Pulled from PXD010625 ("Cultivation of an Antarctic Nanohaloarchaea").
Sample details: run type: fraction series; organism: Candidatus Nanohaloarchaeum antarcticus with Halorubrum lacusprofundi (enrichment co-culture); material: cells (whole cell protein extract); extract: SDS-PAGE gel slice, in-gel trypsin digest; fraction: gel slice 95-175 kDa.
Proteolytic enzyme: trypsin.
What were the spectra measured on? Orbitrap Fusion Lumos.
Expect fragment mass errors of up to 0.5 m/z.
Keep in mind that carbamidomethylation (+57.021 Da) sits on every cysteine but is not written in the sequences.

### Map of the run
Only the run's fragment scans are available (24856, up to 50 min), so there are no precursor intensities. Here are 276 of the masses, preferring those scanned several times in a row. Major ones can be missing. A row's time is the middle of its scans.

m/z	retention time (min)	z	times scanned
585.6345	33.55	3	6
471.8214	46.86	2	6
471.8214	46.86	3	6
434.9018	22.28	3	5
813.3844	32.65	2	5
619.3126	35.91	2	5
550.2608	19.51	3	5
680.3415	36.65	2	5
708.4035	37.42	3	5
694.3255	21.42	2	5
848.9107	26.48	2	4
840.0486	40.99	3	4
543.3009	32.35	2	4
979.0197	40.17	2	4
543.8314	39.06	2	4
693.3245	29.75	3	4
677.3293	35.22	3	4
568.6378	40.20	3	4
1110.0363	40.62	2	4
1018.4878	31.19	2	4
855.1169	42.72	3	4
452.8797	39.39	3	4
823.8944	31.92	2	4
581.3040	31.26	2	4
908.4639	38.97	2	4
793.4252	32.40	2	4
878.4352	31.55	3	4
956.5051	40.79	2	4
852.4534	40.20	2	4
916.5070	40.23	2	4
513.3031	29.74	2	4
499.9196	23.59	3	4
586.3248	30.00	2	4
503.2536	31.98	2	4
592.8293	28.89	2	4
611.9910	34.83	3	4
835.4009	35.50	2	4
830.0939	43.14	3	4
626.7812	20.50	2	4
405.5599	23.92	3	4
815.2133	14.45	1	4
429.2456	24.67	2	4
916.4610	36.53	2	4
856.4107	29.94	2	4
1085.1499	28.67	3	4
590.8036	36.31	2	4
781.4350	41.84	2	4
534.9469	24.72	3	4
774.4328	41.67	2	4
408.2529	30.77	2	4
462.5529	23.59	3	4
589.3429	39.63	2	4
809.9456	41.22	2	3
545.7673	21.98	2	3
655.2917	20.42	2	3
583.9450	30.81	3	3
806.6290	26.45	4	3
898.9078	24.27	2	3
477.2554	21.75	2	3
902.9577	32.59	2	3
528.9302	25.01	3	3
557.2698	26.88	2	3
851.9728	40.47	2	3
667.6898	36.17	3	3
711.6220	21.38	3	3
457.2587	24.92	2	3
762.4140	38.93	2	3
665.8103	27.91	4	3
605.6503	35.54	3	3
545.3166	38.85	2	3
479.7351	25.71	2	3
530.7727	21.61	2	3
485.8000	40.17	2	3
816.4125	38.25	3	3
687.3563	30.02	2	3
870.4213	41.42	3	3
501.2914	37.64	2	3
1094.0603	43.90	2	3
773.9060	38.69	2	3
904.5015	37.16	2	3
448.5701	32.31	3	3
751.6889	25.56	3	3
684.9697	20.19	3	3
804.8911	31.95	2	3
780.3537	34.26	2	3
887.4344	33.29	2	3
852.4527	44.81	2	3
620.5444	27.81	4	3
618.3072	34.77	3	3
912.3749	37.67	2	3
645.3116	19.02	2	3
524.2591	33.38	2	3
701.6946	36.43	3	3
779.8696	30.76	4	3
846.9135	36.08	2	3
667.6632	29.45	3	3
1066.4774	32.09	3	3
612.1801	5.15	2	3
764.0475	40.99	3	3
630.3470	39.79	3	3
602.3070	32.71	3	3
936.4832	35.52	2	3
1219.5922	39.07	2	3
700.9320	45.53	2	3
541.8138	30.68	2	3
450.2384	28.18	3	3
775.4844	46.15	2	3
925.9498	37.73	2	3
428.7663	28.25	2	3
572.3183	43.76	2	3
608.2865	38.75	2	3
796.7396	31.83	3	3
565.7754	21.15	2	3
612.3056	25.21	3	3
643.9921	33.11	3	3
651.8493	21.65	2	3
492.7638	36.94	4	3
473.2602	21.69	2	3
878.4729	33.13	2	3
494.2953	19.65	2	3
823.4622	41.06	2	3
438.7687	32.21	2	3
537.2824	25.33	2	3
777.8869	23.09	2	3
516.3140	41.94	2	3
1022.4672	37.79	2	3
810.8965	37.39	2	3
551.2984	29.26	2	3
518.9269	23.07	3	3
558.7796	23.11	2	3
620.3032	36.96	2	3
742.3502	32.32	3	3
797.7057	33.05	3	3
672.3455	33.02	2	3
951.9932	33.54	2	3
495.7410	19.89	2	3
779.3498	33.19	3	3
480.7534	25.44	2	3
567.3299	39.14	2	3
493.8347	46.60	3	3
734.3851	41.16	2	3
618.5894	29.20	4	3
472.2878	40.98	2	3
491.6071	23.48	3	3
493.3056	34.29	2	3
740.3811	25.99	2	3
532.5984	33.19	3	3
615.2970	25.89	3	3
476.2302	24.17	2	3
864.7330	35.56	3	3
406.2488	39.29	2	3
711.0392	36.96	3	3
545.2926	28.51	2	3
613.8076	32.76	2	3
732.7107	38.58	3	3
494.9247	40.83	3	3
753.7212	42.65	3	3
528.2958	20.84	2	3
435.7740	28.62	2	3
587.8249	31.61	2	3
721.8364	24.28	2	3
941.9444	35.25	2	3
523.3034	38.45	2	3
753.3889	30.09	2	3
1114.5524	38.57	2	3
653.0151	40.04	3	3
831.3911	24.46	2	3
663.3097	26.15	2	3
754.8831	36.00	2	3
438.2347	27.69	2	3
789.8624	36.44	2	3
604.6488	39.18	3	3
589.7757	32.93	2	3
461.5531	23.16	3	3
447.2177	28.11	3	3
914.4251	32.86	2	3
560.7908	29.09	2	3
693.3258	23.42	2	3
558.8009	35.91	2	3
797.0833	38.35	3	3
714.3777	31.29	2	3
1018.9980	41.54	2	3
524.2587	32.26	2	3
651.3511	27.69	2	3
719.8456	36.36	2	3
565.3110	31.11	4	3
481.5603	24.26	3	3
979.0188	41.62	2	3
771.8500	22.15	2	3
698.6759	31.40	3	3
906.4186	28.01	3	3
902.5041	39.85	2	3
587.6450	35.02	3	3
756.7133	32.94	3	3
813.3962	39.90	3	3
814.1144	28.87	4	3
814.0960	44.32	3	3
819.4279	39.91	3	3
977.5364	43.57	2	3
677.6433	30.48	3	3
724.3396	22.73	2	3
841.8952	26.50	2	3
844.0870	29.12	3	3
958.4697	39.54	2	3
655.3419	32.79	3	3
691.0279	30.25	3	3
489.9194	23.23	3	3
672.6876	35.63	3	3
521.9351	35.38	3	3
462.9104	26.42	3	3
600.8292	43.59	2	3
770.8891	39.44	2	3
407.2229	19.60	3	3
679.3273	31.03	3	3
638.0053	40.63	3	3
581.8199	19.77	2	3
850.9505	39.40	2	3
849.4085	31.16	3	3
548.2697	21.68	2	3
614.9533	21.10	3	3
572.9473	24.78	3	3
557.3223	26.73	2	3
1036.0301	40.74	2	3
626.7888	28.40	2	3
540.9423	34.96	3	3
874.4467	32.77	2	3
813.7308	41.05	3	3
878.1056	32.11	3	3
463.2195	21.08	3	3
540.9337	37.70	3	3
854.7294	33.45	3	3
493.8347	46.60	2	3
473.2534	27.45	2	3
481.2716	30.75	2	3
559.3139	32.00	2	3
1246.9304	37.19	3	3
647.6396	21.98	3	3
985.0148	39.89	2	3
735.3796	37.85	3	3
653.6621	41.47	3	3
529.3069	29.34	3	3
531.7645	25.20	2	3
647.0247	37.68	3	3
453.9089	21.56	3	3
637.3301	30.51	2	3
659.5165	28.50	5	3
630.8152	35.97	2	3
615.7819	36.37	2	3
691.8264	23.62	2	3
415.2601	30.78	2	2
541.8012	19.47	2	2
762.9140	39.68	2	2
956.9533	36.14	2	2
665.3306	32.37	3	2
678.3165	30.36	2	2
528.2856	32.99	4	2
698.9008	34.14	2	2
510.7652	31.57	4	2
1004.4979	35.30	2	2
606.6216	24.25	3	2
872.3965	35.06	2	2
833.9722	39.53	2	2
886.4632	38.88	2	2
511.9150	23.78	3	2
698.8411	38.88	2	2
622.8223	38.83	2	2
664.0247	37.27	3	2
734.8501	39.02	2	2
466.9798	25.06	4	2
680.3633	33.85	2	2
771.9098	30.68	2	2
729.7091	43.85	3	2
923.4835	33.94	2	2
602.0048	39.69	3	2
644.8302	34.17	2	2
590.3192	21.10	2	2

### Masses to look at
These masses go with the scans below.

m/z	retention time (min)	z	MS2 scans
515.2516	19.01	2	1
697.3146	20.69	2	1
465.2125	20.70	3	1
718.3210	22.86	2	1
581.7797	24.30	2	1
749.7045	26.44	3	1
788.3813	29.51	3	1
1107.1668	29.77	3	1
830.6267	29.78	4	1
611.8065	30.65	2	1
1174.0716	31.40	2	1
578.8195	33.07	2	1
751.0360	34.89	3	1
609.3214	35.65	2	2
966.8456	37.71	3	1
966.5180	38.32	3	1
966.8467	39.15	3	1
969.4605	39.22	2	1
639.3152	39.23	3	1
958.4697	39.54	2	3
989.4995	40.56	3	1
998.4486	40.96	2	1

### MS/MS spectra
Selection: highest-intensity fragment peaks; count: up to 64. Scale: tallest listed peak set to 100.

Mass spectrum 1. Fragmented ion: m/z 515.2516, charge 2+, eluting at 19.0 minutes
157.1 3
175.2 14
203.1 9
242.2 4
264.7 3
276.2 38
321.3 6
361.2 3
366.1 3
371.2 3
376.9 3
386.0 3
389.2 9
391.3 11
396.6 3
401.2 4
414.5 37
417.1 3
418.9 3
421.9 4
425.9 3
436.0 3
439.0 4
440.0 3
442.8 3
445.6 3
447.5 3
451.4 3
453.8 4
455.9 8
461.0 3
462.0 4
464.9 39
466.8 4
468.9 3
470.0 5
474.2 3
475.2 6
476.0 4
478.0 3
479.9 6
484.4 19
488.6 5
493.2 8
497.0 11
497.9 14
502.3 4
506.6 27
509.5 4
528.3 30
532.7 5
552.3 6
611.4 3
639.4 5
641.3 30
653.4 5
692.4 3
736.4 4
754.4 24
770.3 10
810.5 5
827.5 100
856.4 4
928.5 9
Candidates, best first: {"TTGELHDTR": "near certain, 99%"}
Identified fragments: 157.1 y1-H2O+ | 175.2 y1+ or a2+ | 203.1 b2+ | 242.2 b3-H2O+ | 276.2 y2+ | 361.2 a4+ | 371.2 b4-H2O+ | 389.2 b4+ | 391.3 y3+ | 414.5 y7++ | 464.9 y8++ | 502.3 b5+ | 506.6 precursor-H2O++ | 528.3 y4+ | 611.4 a6+ | 639.4 b6+ | 641.3 y5+ | 736.4 b7-H2O+ | 754.4 b7+ | 770.3 y6+ | 827.5 y7+ | 928.5 y8+

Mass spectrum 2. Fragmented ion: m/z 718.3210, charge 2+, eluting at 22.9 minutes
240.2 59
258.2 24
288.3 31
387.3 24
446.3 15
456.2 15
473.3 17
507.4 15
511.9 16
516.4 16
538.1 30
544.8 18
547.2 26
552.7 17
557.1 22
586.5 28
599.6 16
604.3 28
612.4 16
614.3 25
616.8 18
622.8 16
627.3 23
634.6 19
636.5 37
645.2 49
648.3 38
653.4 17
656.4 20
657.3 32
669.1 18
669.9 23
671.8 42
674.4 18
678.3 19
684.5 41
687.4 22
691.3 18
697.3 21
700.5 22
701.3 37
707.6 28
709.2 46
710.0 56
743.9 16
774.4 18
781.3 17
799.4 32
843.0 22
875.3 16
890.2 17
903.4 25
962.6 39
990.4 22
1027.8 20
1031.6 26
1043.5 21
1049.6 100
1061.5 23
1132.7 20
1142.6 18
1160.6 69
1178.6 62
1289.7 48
Candidates, best first: {"[+42.0106]-SQESYDHTAVEK": "near certain, 99%"}
Identified fragments: 240.2 b2-H2O+ | 258.2 b2+ | 387.3 b3+ | 446.3 y4+ or a4+ | 456.2 b4-H2O+ | 547.2 y5+ | 684.5 y6+ | 709.2 precursor-H2O++ | 799.4 y7+ | 962.6 y8+ | 990.4 b8+ | 1031.6 y9-H2O+ | 1043.5 b9-H2O+ | 1049.6 y9+ | 1061.5 b9+ | 1142.6 b10-H2O+ | 1160.6 b10+ | 1178.6 y10+ | 1289.7 b11+

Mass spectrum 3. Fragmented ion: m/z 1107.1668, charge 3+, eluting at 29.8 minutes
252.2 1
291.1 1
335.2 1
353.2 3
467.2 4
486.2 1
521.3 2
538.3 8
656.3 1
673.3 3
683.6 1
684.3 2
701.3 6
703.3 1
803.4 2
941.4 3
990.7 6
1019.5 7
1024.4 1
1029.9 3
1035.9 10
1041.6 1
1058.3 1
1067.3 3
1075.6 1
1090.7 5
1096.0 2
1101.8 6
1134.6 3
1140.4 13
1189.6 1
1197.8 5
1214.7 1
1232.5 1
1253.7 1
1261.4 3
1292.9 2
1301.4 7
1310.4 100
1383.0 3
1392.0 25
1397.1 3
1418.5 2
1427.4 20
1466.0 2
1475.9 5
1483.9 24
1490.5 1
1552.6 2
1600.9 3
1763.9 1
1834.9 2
Candidates, best first: {"NTHNAYPQDVAEVGFAAERDDSENTNVAER": "near certain, 99%"}
Identified fragments: 353.2 b3+ | 467.2 b4+ | 538.3 b5+ | 673.3 a6+ | 684.3 b6-NH3+ | 701.3 b6+ | 803.4 y7+ | 990.7 y18++ | 1019.5 y9+ | 1035.9 b19++ or y28+++ | 1090.7 y20++ | 1134.6 y10+ | 1140.4 y21++ | 1197.8 y22++ | 1261.4 y23++ | 1310.4 y24++ | 1392.0 y25++ | 1427.4 y26++ | 1483.9 y27++ | 1552.6 y28++

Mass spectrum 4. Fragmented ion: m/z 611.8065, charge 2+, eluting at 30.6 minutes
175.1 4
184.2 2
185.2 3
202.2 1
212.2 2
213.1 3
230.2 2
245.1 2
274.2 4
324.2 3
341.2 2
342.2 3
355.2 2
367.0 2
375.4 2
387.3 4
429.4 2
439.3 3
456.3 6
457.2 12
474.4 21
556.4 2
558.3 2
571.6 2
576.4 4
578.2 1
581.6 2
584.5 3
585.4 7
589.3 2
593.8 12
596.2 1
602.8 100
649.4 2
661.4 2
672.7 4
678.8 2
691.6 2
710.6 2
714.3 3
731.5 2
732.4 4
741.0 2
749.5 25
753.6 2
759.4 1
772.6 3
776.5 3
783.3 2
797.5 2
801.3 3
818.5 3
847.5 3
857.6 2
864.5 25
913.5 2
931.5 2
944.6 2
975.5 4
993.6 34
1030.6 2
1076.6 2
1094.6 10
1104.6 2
Candidates, best first: {"QTEDFQSLVR": "near certain, 99%"}
Identified fragments: 175.1 y1+ | 212.2 b2-H2O+ | 213.1 b2-NH3+ | 274.2 y2+ | 342.2 b3-NH3+ | 387.3 y3+ | 457.2 b4-NH3+ | 474.4 y4+ | 584.5 y5-H2O+ | 585.4 y5-NH3+ | 602.8 precursor-H2O++ | 749.5 y6+ | 818.5 b7-H2O+ | 847.5 y7-NH3+ | 864.5 y7+ | 975.5 y8-H2O+ | 993.6 y8+ | 1030.6 b9-H2O+ | 1076.6 y9-H2O+ | 1094.6 y9+

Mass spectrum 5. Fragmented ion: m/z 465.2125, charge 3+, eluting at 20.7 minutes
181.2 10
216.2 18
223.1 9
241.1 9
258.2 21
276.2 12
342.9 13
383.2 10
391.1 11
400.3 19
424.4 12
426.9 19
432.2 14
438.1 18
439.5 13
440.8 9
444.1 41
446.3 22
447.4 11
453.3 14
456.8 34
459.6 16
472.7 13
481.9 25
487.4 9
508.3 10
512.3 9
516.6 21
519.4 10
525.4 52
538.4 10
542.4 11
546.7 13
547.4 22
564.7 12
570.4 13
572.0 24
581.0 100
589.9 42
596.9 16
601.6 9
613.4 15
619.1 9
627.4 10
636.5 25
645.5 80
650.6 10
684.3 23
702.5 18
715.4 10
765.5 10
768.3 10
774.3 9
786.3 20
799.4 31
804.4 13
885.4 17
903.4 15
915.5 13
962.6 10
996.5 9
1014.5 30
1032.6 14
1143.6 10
Relative to scan 2, this peptide measures about 42.01 Da lighter. Recurring here: that scan's y5+, y6+, y7+ and y8+. Moved by the same mass: scan 2's b2+ to 216.2.
Candidates, best first: {"SQESYDHTAVEK": "near certain, 99%"}
Identified fragments: 216.2 b2+ | 258.2 y2-H2O+ | 276.2 y2+ | 342.9 y6++ | 400.3 y7++ | 424.4 b7++ | 432.2 b4+ | 446.3 y4+ | 481.9 y8++ | 525.4 y9++ | 547.4 y5+ | 581.0 y10-H2O++ | 589.9 y10++ | 684.3 y6+ | 799.4 y7+ | 962.6 y8+

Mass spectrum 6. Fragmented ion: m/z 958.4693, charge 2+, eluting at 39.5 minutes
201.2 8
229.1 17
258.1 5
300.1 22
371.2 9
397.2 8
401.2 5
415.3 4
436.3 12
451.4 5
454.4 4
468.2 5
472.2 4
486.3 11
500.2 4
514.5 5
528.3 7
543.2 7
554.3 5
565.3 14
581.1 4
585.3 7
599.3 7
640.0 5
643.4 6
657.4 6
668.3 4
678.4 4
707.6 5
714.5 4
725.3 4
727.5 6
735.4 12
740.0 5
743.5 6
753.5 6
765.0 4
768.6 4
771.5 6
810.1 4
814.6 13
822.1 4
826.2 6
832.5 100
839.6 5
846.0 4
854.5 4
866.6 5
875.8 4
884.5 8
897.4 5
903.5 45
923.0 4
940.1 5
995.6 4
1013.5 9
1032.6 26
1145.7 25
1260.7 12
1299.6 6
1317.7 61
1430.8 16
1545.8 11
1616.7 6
Candidates, best first: {"DLAADLGDLEAPGLEMGTK": "near certain, 99%"}
Identified fragments: 201.2 a2+ | 229.1 b2+ | 300.1 b3+ | 371.2 b4+ | 436.3 y4+ | 468.2 b5-H2O+ | 486.3 b5+ | 565.3 y5+ | 599.3 b6+ | 678.4 y6+ | 735.4 y7+ | 743.5 a8+ | 753.5 b8-H2O+ | 771.5 b8+ | 814.6 y8-H2O+ | 832.5 y8+ | 884.5 b9+ | 903.5 y9+ | 995.6 b10-H2O+ | 1013.5 b10+ | 1032.6 y10+ | 1145.7 y11+ | 1260.7 y12+ | 1317.7 y13+ | 1430.8 y14+ | 1545.8 y15+ | 1616.7 y16+

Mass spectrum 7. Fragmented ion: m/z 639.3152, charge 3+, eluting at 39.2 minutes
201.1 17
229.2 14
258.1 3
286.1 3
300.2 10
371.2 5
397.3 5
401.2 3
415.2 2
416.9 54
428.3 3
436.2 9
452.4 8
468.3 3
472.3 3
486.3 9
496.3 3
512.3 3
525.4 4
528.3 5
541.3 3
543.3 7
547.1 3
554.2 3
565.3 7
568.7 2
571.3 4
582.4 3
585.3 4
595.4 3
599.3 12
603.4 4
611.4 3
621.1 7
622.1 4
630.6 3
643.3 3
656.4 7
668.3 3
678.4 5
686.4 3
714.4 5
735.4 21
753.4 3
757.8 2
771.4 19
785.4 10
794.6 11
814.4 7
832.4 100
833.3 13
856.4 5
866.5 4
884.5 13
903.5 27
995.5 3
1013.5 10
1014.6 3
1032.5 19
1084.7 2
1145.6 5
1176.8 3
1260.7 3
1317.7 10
Same neutral mass as scan 6, in a different charge state and at about the same time. Shared peaks include scan 6's y6+, y7+, y8+, y9+, y10+, y11+, y12+ and y13+.
Candidates, best first: {"DLAADLGDLEAPGLEMGTK": "near certain, 99%"}
Identified fragments: 201.1 a2+ | 229.2 b2+ | 300.2 b3+ | 371.2 b4+ | 416.9 y8++ | 436.2 y4+ | 452.4 y9++ | 468.3 b5-H2O+ | 486.3 b5+ | 565.3 y5+ | 571.3 a6+ | 599.3 b6+ | 656.4 b7+ | 678.4 y6+ | 735.4 y7+ | 753.4 b8-H2O+ | 771.4 b8+ | 814.4 y8-H2O+ | 832.4 y8+ | 833.3 y8+ isotope | 866.5 b9-H2O+ | 884.5 b9+ | 903.5 y9+ | 995.5 b10-H2O+ | 1013.5 b10+ | 1014.6 b10+ isotope | 1032.5 y10+ | 1084.7 b11+ | 1145.6 y11+ | 1260.7 y12+ | 1317.7 y13+

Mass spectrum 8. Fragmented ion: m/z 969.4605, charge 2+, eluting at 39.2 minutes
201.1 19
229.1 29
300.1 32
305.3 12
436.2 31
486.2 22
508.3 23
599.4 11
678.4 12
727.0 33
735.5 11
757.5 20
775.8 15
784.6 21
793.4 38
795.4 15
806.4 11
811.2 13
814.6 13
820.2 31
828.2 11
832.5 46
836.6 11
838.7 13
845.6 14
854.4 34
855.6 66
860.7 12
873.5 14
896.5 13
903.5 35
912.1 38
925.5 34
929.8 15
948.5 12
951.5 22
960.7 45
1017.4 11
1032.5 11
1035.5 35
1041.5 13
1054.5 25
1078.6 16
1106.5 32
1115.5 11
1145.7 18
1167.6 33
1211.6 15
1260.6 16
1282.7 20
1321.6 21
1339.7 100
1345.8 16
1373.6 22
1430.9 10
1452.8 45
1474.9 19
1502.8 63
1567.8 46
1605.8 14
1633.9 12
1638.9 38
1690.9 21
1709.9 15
Relative to scan 6, the neutral mass is about 21.98 Da heavier. Shared peaks include scan 6's b6+, y4+, y6+, y7+, y8+, y9+, y10+ and y11+. Shifted by that mass: that scan's b8+ to 793.4, b10+ to 1035.5, y12+ to 1282.7, y13+ to 1339.7, y14+ to 1452.8.
Candidates, best first: {"DLAADLGDLEAPGLEMGTK with a sodium ion in place of a proton (+21.982 Da); the site is not settled": "very likely, 90%"}
Identified fragments: 201.1 a2+ | 229.1 b2+ | 300.1 b3+ | 305.3 y3+ | 436.2 y4+ | 486.2 b5+ | 599.4 b6+ | 678.4 y6+ | 727.0 y14++ | 735.5 y7+ | 784.6 y15++ | 793.4 b8+ | 820.2 y16++ | 832.5 y8+ | 855.6 y17++ | 903.5 y9+ | 912.1 y18++ | 960.7 precursor-H2O++ | 1017.4 b10-H2O+ | 1032.5 y10+ | 1035.5 b10+ | 1106.5 b11+ | 1145.7 y11+ | 1260.6 b13+ | 1282.7 y12+ | 1321.6 y13-H2O+ | 1339.7 y13+ | 1373.6 b14+ | 1452.8 y14+ | 1502.8 b15+ | 1567.8 y15+ | 1633.9 b16+ | 1638.9 y16+ | 1690.9 b17+ | 1709.9 y17+

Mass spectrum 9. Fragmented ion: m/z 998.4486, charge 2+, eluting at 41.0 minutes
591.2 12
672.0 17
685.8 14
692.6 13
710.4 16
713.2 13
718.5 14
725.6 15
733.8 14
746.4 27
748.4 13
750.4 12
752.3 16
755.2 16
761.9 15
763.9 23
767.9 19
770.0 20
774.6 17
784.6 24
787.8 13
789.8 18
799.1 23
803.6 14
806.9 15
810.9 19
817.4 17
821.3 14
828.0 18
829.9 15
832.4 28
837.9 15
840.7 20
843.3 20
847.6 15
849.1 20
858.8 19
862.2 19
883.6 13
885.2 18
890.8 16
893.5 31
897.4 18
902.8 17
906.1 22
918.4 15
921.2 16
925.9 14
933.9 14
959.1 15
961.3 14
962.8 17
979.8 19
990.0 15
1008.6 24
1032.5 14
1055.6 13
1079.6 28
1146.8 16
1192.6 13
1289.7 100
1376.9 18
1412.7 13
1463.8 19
Candidates, best first: no reliable match

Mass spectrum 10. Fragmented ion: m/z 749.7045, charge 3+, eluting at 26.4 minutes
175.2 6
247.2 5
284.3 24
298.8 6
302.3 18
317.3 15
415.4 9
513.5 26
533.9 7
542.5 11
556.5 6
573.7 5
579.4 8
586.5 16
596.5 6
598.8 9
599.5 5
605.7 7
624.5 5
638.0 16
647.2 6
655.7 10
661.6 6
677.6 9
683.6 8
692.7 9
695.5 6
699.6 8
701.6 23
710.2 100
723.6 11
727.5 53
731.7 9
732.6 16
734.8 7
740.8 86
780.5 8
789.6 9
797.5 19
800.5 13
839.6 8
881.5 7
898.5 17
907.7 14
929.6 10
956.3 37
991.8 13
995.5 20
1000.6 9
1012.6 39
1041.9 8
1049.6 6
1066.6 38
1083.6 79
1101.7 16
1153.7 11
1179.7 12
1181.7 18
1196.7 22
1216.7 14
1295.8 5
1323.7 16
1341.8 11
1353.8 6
Candidates, best first: {"YTAPHVSHHDTAEVDGLVAAR with an M+1 precursor": "near certain, 99%"}
Identified fragments: 175.2 y1+ | 247.2 b2-H2O+ | 317.3 y3+ | 542.5 y11-H2O++ | 586.5 y6+ | 677.6 y13++ | 701.6 y7+ | 780.5 y15-H2O++ | 789.6 y15++ | 800.5 y8+ | 898.5 y17-H2O++ | 907.7 y17++ | 929.6 y9+ | 956.3 y18++ | 991.8 y19++ | 1000.6 y10+ | 1012.6 b9-H2O+ | 1101.7 y11+ | 1216.7 y12+ | 1353.8 y13+

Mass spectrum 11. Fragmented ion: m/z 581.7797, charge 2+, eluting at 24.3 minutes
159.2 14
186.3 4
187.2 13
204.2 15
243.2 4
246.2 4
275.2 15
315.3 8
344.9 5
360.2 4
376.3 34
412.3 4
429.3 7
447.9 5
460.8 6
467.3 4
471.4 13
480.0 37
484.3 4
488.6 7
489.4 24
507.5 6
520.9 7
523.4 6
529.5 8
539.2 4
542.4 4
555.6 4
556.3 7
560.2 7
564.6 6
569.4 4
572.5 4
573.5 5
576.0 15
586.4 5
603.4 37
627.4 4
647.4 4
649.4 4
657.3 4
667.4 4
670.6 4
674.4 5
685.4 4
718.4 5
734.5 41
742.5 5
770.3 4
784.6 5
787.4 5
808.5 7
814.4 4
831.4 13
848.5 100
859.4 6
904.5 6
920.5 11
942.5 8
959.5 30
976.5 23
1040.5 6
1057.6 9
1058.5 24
Candidates, best first: {"DAQNMNITAGK": "near certain, 99%"}
Identified fragments: 159.2 a2+ | 186.3 y2-H2O+ | 187.2 b2+ | 204.2 y2+ | 275.2 y3+ | 315.3 b3+ | 376.3 y4+ | 412.3 b4-NH3+ | 429.3 b4+ | 471.4 y5-H2O+ | 480.0 y9-H2O++ | 489.4 y5+ | 560.2 b5+ | 586.4 y6-NH3+ | 603.4 y6+ | 657.3 b6-NH3+ | 674.4 b6+ | 734.5 y7+ | 770.3 b7-NH3+ | 787.4 b7+ | 831.4 y8-NH3+ | 848.5 y8+ | 942.5 b9-NH3+ | 959.5 b9+ | 976.5 y9+

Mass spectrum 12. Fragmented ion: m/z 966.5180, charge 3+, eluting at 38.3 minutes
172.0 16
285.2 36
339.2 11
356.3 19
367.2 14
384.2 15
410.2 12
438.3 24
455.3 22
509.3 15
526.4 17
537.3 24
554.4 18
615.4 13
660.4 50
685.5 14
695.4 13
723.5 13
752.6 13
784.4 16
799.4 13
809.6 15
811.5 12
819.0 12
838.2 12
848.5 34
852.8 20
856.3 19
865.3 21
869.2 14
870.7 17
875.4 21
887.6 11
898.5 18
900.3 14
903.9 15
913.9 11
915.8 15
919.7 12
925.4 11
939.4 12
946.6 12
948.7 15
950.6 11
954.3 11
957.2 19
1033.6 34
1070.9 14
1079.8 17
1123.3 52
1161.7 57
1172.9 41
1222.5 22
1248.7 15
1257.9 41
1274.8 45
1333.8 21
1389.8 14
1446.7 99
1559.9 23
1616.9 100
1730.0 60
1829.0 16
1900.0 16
Candidates, best first: {"GNLVAVVSNGSAVLGLGDIGASASKPVMEGK": "near certain, 99%"}
Identified fragments: 172.0 b2+ | 285.2 b3+ | 356.3 a4+ | 367.2 b4-NH3+ | 384.2 b4+ | 438.3 b5-NH3+ or y8++ | 455.3 b5+ | 526.4 a6+ | 537.3 b6-NH3+ | 554.4 b6+ | 660.4 y6+ | 695.4 y14++ | 865.3 y18++ | 869.2 b19++ | 875.4 y8+ | 946.6 y9+ | 950.6 y20++ | 1033.6 y10+ | 1079.8 y23++ | 1123.3 y24++ | 1161.7 y12+ | 1172.9 y25++ | 1222.5 y26++ | 1248.7 y27-H2O++ | 1257.9 y27++ | 1274.8 y13+ | 1389.8 y14+ | 1446.7 y15+ | 1559.9 y16+ | 1616.9 y17+ | 1730.0 y18+ | 1829.0 y19+ | 1900.0 y20+

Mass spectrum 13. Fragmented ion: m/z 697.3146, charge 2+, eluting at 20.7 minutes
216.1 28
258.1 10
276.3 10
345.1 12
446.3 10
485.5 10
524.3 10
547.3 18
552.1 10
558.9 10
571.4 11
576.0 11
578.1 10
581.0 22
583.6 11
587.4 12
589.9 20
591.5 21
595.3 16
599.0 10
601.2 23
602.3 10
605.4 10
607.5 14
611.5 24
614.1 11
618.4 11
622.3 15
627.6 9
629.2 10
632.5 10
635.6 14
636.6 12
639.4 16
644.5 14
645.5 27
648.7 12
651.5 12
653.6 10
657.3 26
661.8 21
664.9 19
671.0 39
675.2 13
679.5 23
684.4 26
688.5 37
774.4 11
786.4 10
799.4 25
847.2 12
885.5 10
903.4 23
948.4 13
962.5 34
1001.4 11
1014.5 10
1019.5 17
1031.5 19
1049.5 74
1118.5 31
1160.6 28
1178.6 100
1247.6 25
The same neutral mass as scan 5, at another charge and at about the same time. The peaks in common include that scan's b2+, y2+, y4+, y5+, y6+, y7+, y8+ and y10++.
Candidates, best first: {"SQESYDHTAVEK": "near certain, 99%"}
Identified fragments: 216.1 b2+ | 276.3 y2+ | 345.1 b3+ | 446.3 y4+ | 547.3 y5+ | 589.9 y10++ | 595.3 b5+ | 684.4 y6+ | 688.5 precursor-H2O++ | 799.4 y7+ | 847.2 b7+ | 948.4 b8+ | 962.5 y8+ | 1001.4 b9-H2O+ | 1019.5 b9+ | 1031.5 y9-H2O+ | 1049.5 y9+ | 1118.5 b10+ | 1160.6 y10-H2O+ | 1178.6 y10+ | 1247.6 b11+

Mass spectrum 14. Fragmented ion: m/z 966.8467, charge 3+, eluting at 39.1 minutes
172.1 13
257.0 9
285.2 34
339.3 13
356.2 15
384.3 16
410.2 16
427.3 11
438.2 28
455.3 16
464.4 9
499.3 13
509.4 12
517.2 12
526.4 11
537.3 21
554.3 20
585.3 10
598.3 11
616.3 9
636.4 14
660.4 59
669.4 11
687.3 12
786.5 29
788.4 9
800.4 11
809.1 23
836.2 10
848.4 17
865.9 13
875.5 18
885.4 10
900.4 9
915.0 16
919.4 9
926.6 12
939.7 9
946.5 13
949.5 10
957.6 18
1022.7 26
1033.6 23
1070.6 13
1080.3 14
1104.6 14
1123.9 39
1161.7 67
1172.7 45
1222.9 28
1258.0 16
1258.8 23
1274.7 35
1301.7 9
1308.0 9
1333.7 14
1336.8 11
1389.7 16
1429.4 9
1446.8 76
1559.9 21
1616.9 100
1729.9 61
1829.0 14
Against scan 12, the neutral mass is about 0.99 Da heavier. Recurring here: that scan's y16+, y17+, y18+, y19+, y23++, y25++, y26++ and y27++.
Candidates, best first: {"GNLVAVVSN[+0.9840]GSAVLGLGDIGASASKPVMEGK": "very likely, 95%"}
Identified fragments: 172.1 b2+ | 285.2 b3+ | 356.2 a4+ | 384.3 b4+ | 427.3 a5+ | 438.2 b5-NH3+ or y8++ | 455.3 b5+ | 464.4 y4+ | 517.2 y10++ | 526.4 a6+ | 537.3 b6-NH3+ | 554.3 b6+ | 636.4 b7-NH3+ | 660.4 y6+ | 788.4 y7+ | 809.1 y17++ | 875.5 y8+ | 915.0 y19++ | 946.5 y9+ | 1022.7 y22++ | 1033.6 y10+ | 1070.6 b12+ | 1080.3 y23++ | 1104.6 y11+ | 1123.9 y24++ | 1161.7 y12+ | 1172.7 y25++ | 1222.9 y26++ | 1258.0 y27++ | 1274.7 y13+ | 1308.0 y28++ | 1389.7 y14+ | 1446.8 y15+ | 1559.9 y16+ | 1616.9 y17+ | 1729.9 y18+ | 1829.0 y19+

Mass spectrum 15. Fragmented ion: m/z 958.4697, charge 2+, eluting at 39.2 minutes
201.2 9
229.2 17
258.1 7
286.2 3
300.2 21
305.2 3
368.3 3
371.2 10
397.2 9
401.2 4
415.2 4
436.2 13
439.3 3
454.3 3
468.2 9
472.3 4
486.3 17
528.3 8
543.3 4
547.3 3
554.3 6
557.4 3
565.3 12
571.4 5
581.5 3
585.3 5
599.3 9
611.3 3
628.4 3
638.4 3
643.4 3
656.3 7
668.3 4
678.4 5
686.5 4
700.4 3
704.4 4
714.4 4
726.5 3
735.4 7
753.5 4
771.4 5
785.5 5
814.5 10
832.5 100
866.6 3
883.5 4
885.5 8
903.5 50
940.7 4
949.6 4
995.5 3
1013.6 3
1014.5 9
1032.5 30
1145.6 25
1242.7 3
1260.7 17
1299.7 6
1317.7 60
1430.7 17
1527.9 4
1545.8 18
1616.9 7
Same precursor as scan 6 and at about the same time. Recurring here: scan 6's y9+, y10+, y11+, y12+, y13+, y14+, y15+ and y16+.
Candidates, best first: {"DLAADLGDLEAPGLEMGTK": "near certain, 99%"}
Identified fragments: 201.2 a2+ | 229.2 b2+ | 300.2 b3+ | 305.2 y3+ | 371.2 b4+ | 436.2 y4+ | 468.2 b5-H2O+ | 486.3 b5+ | 547.3 y5-H2O+ | 565.3 y5+ | 571.4 a6+ | 581.5 b6-H2O+ | 599.3 b6+ | 628.4 a7+ | 638.4 b7-H2O+ | 656.3 b7+ | 678.4 y6+ | 735.4 y7+ | 753.5 b8-H2O+ | 771.4 b8+ | 814.5 y8-H2O+ | 832.5 y8+ | 866.6 b9-H2O+ | 885.5 y9-H2O+ | 903.5 y9+ | 949.6 precursor-H2O++ | 995.5 b10-H2O+ | 1013.6 b10+ | 1014.5 y10-H2O+ | 1032.5 y10+ | 1145.6 y11+ | 1242.7 y12-H2O+ | 1260.7 y12+ | 1299.7 y13-H2O+ | 1317.7 y13+ | 1430.7 y14+ | 1527.9 y15-H2O+ | 1545.8 y15+ | 1616.9 y16+

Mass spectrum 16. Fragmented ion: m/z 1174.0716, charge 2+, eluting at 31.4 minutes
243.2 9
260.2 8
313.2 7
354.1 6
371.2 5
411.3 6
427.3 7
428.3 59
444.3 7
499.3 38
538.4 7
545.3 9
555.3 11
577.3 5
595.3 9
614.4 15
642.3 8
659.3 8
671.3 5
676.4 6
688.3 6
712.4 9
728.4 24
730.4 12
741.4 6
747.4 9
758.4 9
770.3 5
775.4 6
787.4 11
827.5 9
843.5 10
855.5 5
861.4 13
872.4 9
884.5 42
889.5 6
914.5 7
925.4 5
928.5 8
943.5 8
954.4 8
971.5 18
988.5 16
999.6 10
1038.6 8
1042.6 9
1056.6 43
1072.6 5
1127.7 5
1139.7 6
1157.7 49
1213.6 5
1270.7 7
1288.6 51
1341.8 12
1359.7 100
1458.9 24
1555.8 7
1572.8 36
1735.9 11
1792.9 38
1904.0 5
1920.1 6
Candidates, best first: {"ALQNQGYNVAMTGDGVNDAPALK": "near certain, 99%"}
Identified fragments: 243.2 y2-NH3+ | 260.2 y2+ | 411.3 y4-NH3+ | 427.3 b4+ | 428.3 y4+ | 499.3 y5+ | 538.4 b5-NH3+ | 555.3 b5+ | 595.3 b6-NH3+ | 614.4 y6+ | 728.4 y7+ | 747.4 a7+ | 758.4 b7-NH3+ | 775.4 b7+ | 827.5 y8+ | 861.4 a8+ | 872.4 b8-NH3+ | 884.5 y9+ | 889.5 b8+ | 971.5 b9-NH3+ | 988.5 b9+ | 999.6 y10+ | 1038.6 y11-H2O+ | 1042.6 b10-NH3+ | 1056.6 y11+ | 1139.7 y12-H2O+ | 1157.7 y12+ | 1270.7 y13-H2O+ | 1288.6 y13+ | 1359.7 y14+ | 1458.9 y15+ | 1555.8 y16-NH3+ | 1572.8 y16+ | 1735.9 y17+ | 1792.9 y18+ | 1904.0 y19-NH3+

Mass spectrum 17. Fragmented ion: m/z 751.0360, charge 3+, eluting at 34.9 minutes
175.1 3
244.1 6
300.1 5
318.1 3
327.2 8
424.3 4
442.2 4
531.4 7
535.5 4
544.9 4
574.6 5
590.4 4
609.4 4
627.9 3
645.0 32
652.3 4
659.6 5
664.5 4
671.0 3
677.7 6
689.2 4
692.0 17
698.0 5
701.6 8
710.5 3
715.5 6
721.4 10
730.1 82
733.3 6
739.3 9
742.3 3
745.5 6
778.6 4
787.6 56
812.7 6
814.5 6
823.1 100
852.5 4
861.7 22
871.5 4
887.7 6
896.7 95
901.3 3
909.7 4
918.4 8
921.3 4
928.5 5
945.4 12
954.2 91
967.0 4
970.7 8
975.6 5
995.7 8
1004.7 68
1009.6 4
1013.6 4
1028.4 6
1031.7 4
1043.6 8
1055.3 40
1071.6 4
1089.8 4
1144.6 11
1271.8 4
Candidates, best first: {"AATTDFADGIAETVAGNDRLSR": "near certain, 99%"}
Identified fragments: 175.1 y1+ | 327.2 b4-H2O+ | 442.2 b5-H2O+ | 531.4 y4+ | 544.9 y10++ | 609.4 y11++ | 645.0 y12++ | 701.6 y13++ | 730.1 y14++ | 787.6 y15++ | 823.1 y16++ | 871.5 y8-NH3+ | 896.7 y17++ | 954.2 y18++ | 970.7 y9-NH3+ | 995.7 b20++ or y19-H2O++ | 1004.7 y19++ | 1055.3 y20++ | 1071.6 y10-NH3+

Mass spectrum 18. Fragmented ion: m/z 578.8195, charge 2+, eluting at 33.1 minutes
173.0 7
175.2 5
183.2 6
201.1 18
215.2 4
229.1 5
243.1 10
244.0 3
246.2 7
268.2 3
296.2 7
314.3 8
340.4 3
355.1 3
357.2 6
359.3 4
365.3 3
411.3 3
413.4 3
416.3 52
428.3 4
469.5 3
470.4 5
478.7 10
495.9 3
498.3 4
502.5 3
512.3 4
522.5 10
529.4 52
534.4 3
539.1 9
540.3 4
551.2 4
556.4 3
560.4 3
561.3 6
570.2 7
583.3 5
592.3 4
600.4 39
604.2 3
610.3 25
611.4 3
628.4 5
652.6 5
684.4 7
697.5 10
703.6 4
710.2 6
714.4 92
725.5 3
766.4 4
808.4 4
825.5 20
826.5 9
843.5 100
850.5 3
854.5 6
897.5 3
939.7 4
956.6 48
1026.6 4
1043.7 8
Candidates, best first: {"LSLEGERQPK": "very likely, 85%"}
Identified fragments: 183.2 b2-H2O+ | 201.1 b2+ | 296.2 b3-H2O+ | 314.3 b3+ | 478.7 y8++ | 522.5 y9++ | 697.5 y6-NH3+ | 714.4 y6+ | 825.5 y7-H2O+ | 843.5 y7+ | 956.6 y8+ | 1026.6 y9-NH3+ | 1043.7 y9+

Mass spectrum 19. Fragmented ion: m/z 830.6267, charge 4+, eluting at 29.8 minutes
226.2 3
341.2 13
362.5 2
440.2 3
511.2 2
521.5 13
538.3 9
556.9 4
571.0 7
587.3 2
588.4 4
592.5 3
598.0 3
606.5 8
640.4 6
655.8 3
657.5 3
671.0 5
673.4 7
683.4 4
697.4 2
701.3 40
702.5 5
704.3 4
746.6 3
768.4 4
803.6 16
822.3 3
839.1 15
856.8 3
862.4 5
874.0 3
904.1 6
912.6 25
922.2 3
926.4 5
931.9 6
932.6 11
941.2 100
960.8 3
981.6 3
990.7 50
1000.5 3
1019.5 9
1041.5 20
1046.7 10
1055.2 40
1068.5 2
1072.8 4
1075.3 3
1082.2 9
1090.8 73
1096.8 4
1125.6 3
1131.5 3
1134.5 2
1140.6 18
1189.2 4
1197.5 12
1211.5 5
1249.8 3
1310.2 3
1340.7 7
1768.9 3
The same neutral mass as scan 3, at another charge and at about the same time. Shared peaks include scan 3's b6+, y7+, y9+, y10+, y18++, y20++, y22++ and y24++.
Candidates, best first: {"NTHNAYPQDVAEVGFAAERDDSENTNVAER": "near certain, 99%"}
Identified fragments: 521.5 b9++ | 538.3 b5+ | 571.0 b10++ | 588.4 y5+ | 606.5 b11++ | 671.0 b12++ | 673.4 a6+ | 683.4 b6-H2O+ | 701.3 b6+ | 702.5 b6+ isotope | 803.6 y7+ | 839.1 y15++ | 912.6 y16++ | 926.4 b8+ | 932.6 y8+ or y17-NH3++ | 941.2 y17++ | 981.6 y18-H2O++ | 990.7 y18++ | 1019.5 y9+ | 1041.5 b9+ | 1046.7 y19-NH3++ | 1055.2 y19++ | 1090.8 y20++ | 1134.5 y10+ | 1140.6 b10+ | 1197.5 y22++ | 1211.5 b11+ | 1310.2 y24++ | 1340.7 b12+ | 1768.9 b17-NH3+

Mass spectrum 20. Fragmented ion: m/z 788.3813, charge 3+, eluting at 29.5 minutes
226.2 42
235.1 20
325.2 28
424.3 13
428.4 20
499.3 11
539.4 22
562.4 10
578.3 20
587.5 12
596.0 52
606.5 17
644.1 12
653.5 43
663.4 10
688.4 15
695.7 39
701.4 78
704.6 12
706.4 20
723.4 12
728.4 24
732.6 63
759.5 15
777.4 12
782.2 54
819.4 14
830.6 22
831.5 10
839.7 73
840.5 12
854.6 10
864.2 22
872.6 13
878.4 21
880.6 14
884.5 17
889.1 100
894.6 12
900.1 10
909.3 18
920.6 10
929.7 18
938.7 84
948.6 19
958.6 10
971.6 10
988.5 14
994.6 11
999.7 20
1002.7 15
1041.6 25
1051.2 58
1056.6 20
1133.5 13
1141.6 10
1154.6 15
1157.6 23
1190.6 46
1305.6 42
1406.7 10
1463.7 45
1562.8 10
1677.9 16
Against scan 16, this peptide measures about 15.99 Da heavier. The peaks in common include scan 16's b9+, y4+, y5+, y7+, y9+, y10+, y11+ and y12+.
Candidates, best first: {"ALQNQGYNVAM[+15.9949]TGDGVNDAPALK": "very likely, 90%"}
Identified fragments: 428.4 y4+ | 499.3 y5+ | 688.4 y14++ | 728.4 y7+ | 884.5 y9+ | 988.5 b9+ | 999.7 y10+ | 1041.6 b10-H2O+ | 1056.6 y11+ | 1157.6 y12+

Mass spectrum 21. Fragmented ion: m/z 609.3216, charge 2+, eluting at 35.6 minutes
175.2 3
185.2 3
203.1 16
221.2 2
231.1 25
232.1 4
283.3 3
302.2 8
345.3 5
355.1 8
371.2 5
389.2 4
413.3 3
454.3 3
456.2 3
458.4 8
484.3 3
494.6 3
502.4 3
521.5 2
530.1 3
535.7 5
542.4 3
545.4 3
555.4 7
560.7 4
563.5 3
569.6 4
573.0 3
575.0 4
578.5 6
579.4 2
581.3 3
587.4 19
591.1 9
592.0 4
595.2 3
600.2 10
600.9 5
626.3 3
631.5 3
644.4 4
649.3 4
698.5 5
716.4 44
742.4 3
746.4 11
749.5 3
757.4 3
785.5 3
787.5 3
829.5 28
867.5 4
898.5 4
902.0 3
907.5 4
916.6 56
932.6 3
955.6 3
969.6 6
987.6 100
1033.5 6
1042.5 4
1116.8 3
Candidates, best first: {"TEASLEELLGR": "near certain, 99%"}
Identified fragments: 175.2 y1+ | 203.1 a2+ | 231.1 b2+ | 302.2 b3+ | 345.3 y3+ | 371.2 b4-H2O+ | 389.2 b4+ | 458.4 y4+ | 484.3 b5-H2O+ | 502.4 b5+ | 587.4 y5+ | 600.2 precursor-H2O++ | 631.5 b6+ | 698.5 y6-H2O+ | 716.4 y6+ | 742.4 b7-H2O+ | 829.5 y7+ | 898.5 y8-H2O+ | 916.6 y8+ | 987.6 y9+ | 1116.8 y10+

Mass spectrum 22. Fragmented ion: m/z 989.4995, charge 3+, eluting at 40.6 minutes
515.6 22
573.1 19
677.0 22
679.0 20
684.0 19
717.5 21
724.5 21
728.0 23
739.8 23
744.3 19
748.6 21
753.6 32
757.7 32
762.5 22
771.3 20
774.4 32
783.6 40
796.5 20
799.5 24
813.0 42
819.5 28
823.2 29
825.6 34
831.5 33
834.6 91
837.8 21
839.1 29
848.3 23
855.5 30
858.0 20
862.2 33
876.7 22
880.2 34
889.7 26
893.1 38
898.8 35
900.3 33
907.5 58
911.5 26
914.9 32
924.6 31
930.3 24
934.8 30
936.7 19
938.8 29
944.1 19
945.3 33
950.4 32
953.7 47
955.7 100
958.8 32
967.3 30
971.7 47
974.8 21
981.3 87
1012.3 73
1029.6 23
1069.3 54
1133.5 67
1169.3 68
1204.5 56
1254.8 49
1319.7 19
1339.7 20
Candidates, best first: {"EAEETAAELILETPLPDDVREEIVER": "near certain, 99%"}
Identified fragments: 515.6 y8++ | 573.1 y9++ | 679.0 y11++ | 774.4 y6+ | 831.5 b8+ | 834.6 y14++ | 898.8 y15++ | 930.3 y7+ | 955.7 y16++ | 1012.3 y17++ | 1029.6 y8+ | 1133.5 y19++ | 1204.5 y21++ | 1254.8 y22++ | 1319.7 y23++ | 1339.7 y11-NH3+

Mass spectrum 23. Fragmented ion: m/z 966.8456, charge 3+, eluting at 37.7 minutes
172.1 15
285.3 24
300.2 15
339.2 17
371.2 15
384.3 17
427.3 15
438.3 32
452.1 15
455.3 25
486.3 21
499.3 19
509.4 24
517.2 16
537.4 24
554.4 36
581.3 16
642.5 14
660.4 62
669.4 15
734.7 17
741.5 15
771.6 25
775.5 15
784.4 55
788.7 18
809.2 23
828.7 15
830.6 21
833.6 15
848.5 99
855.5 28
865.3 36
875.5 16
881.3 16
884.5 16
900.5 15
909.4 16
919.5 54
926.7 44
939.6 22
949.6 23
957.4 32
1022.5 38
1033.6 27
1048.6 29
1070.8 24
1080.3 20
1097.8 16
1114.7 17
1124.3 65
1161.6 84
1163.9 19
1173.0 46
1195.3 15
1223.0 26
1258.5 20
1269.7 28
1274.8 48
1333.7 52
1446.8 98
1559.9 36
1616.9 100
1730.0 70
Same precursor as scan 14. Recurring here: that scan's y16+, y17+, y17++, y18+, y22++, y23++, y25++ and y26++.
Candidates, best first: {"GNLVAVVSN[+0.9840]GSAVLGLGDIGASASKPVMEGK": "very likely, 95%"}
Identified fragments: 172.1 b2+ | 285.3 b3+ | 384.3 b4+ | 427.3 a5+ | 438.3 y8++ or b5-NH3+ | 455.3 b5+ | 537.4 b6-NH3+ | 554.4 b6+ | 581.3 y12++ | 660.4 y6+ | 771.6 y16-H2O++ or y7-NH3+ | 809.2 y17++ | 855.5 b9+ | 865.3 y18++ | 875.5 y8+ | 1022.5 y22++ | 1033.6 y10+ | 1080.3 y23++ | 1114.7 y24-H2O++ | 1161.6 y12+ | 1173.0 y25++ | 1223.0 y26++ | 1258.5 y27++ | 1274.8 y13+ | 1446.8 y15+ | 1559.9 y16+ | 1616.9 y17+ | 1730.0 y18+

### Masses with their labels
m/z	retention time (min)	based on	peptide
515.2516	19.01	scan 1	TTGELHDTR
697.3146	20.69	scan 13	SQESYDHTAVEK
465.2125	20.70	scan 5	SQESYDHTAVEK
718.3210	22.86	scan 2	[+42.0106]-SQESYDHTAVEK
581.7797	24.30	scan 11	DAQNMNITAGK
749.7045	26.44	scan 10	YTAPHVSHHDTAEVDGLVAAR with an M+1 precursor
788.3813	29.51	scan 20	ALQNQGYNVAM[+15.9949]TGDGVNDAPALK
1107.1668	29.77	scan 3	NTHNAYPQDVAEVGFAAERDDSENTNVAER
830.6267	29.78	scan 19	NTHNAYPQDVAEVGFAAERDDSENTNVAER
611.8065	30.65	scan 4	QTEDFQSLVR
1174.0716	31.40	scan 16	ALQNQGYNVAMTGDGVNDAPALK
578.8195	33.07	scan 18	LSLEGERQPK
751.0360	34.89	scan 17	AATTDFADGIAETVAGNDRLSR
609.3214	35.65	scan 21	TEASLEELLGR
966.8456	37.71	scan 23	GNLVAVVSN[+0.9840]GSAVLGLGDIGASASKPVMEGK
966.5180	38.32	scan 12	GNLVAVVSNGSAVLGLGDIGASASKPVMEGK
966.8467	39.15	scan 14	GNLVAVVSN[+0.9840]GSAVLGLGDIGASASKPVMEGK
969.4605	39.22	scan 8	DLAADLGDLEAPGLEMGTK with a sodium ion in place of a proton (+21.982 Da); the site is not settled
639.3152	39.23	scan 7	DLAADLGDLEAPGLEMGTK
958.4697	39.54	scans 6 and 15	DLAADLGDLEAPGLEMGTK
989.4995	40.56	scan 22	EAEETAAELILETPLPDDVREEIVER
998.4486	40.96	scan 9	unassigned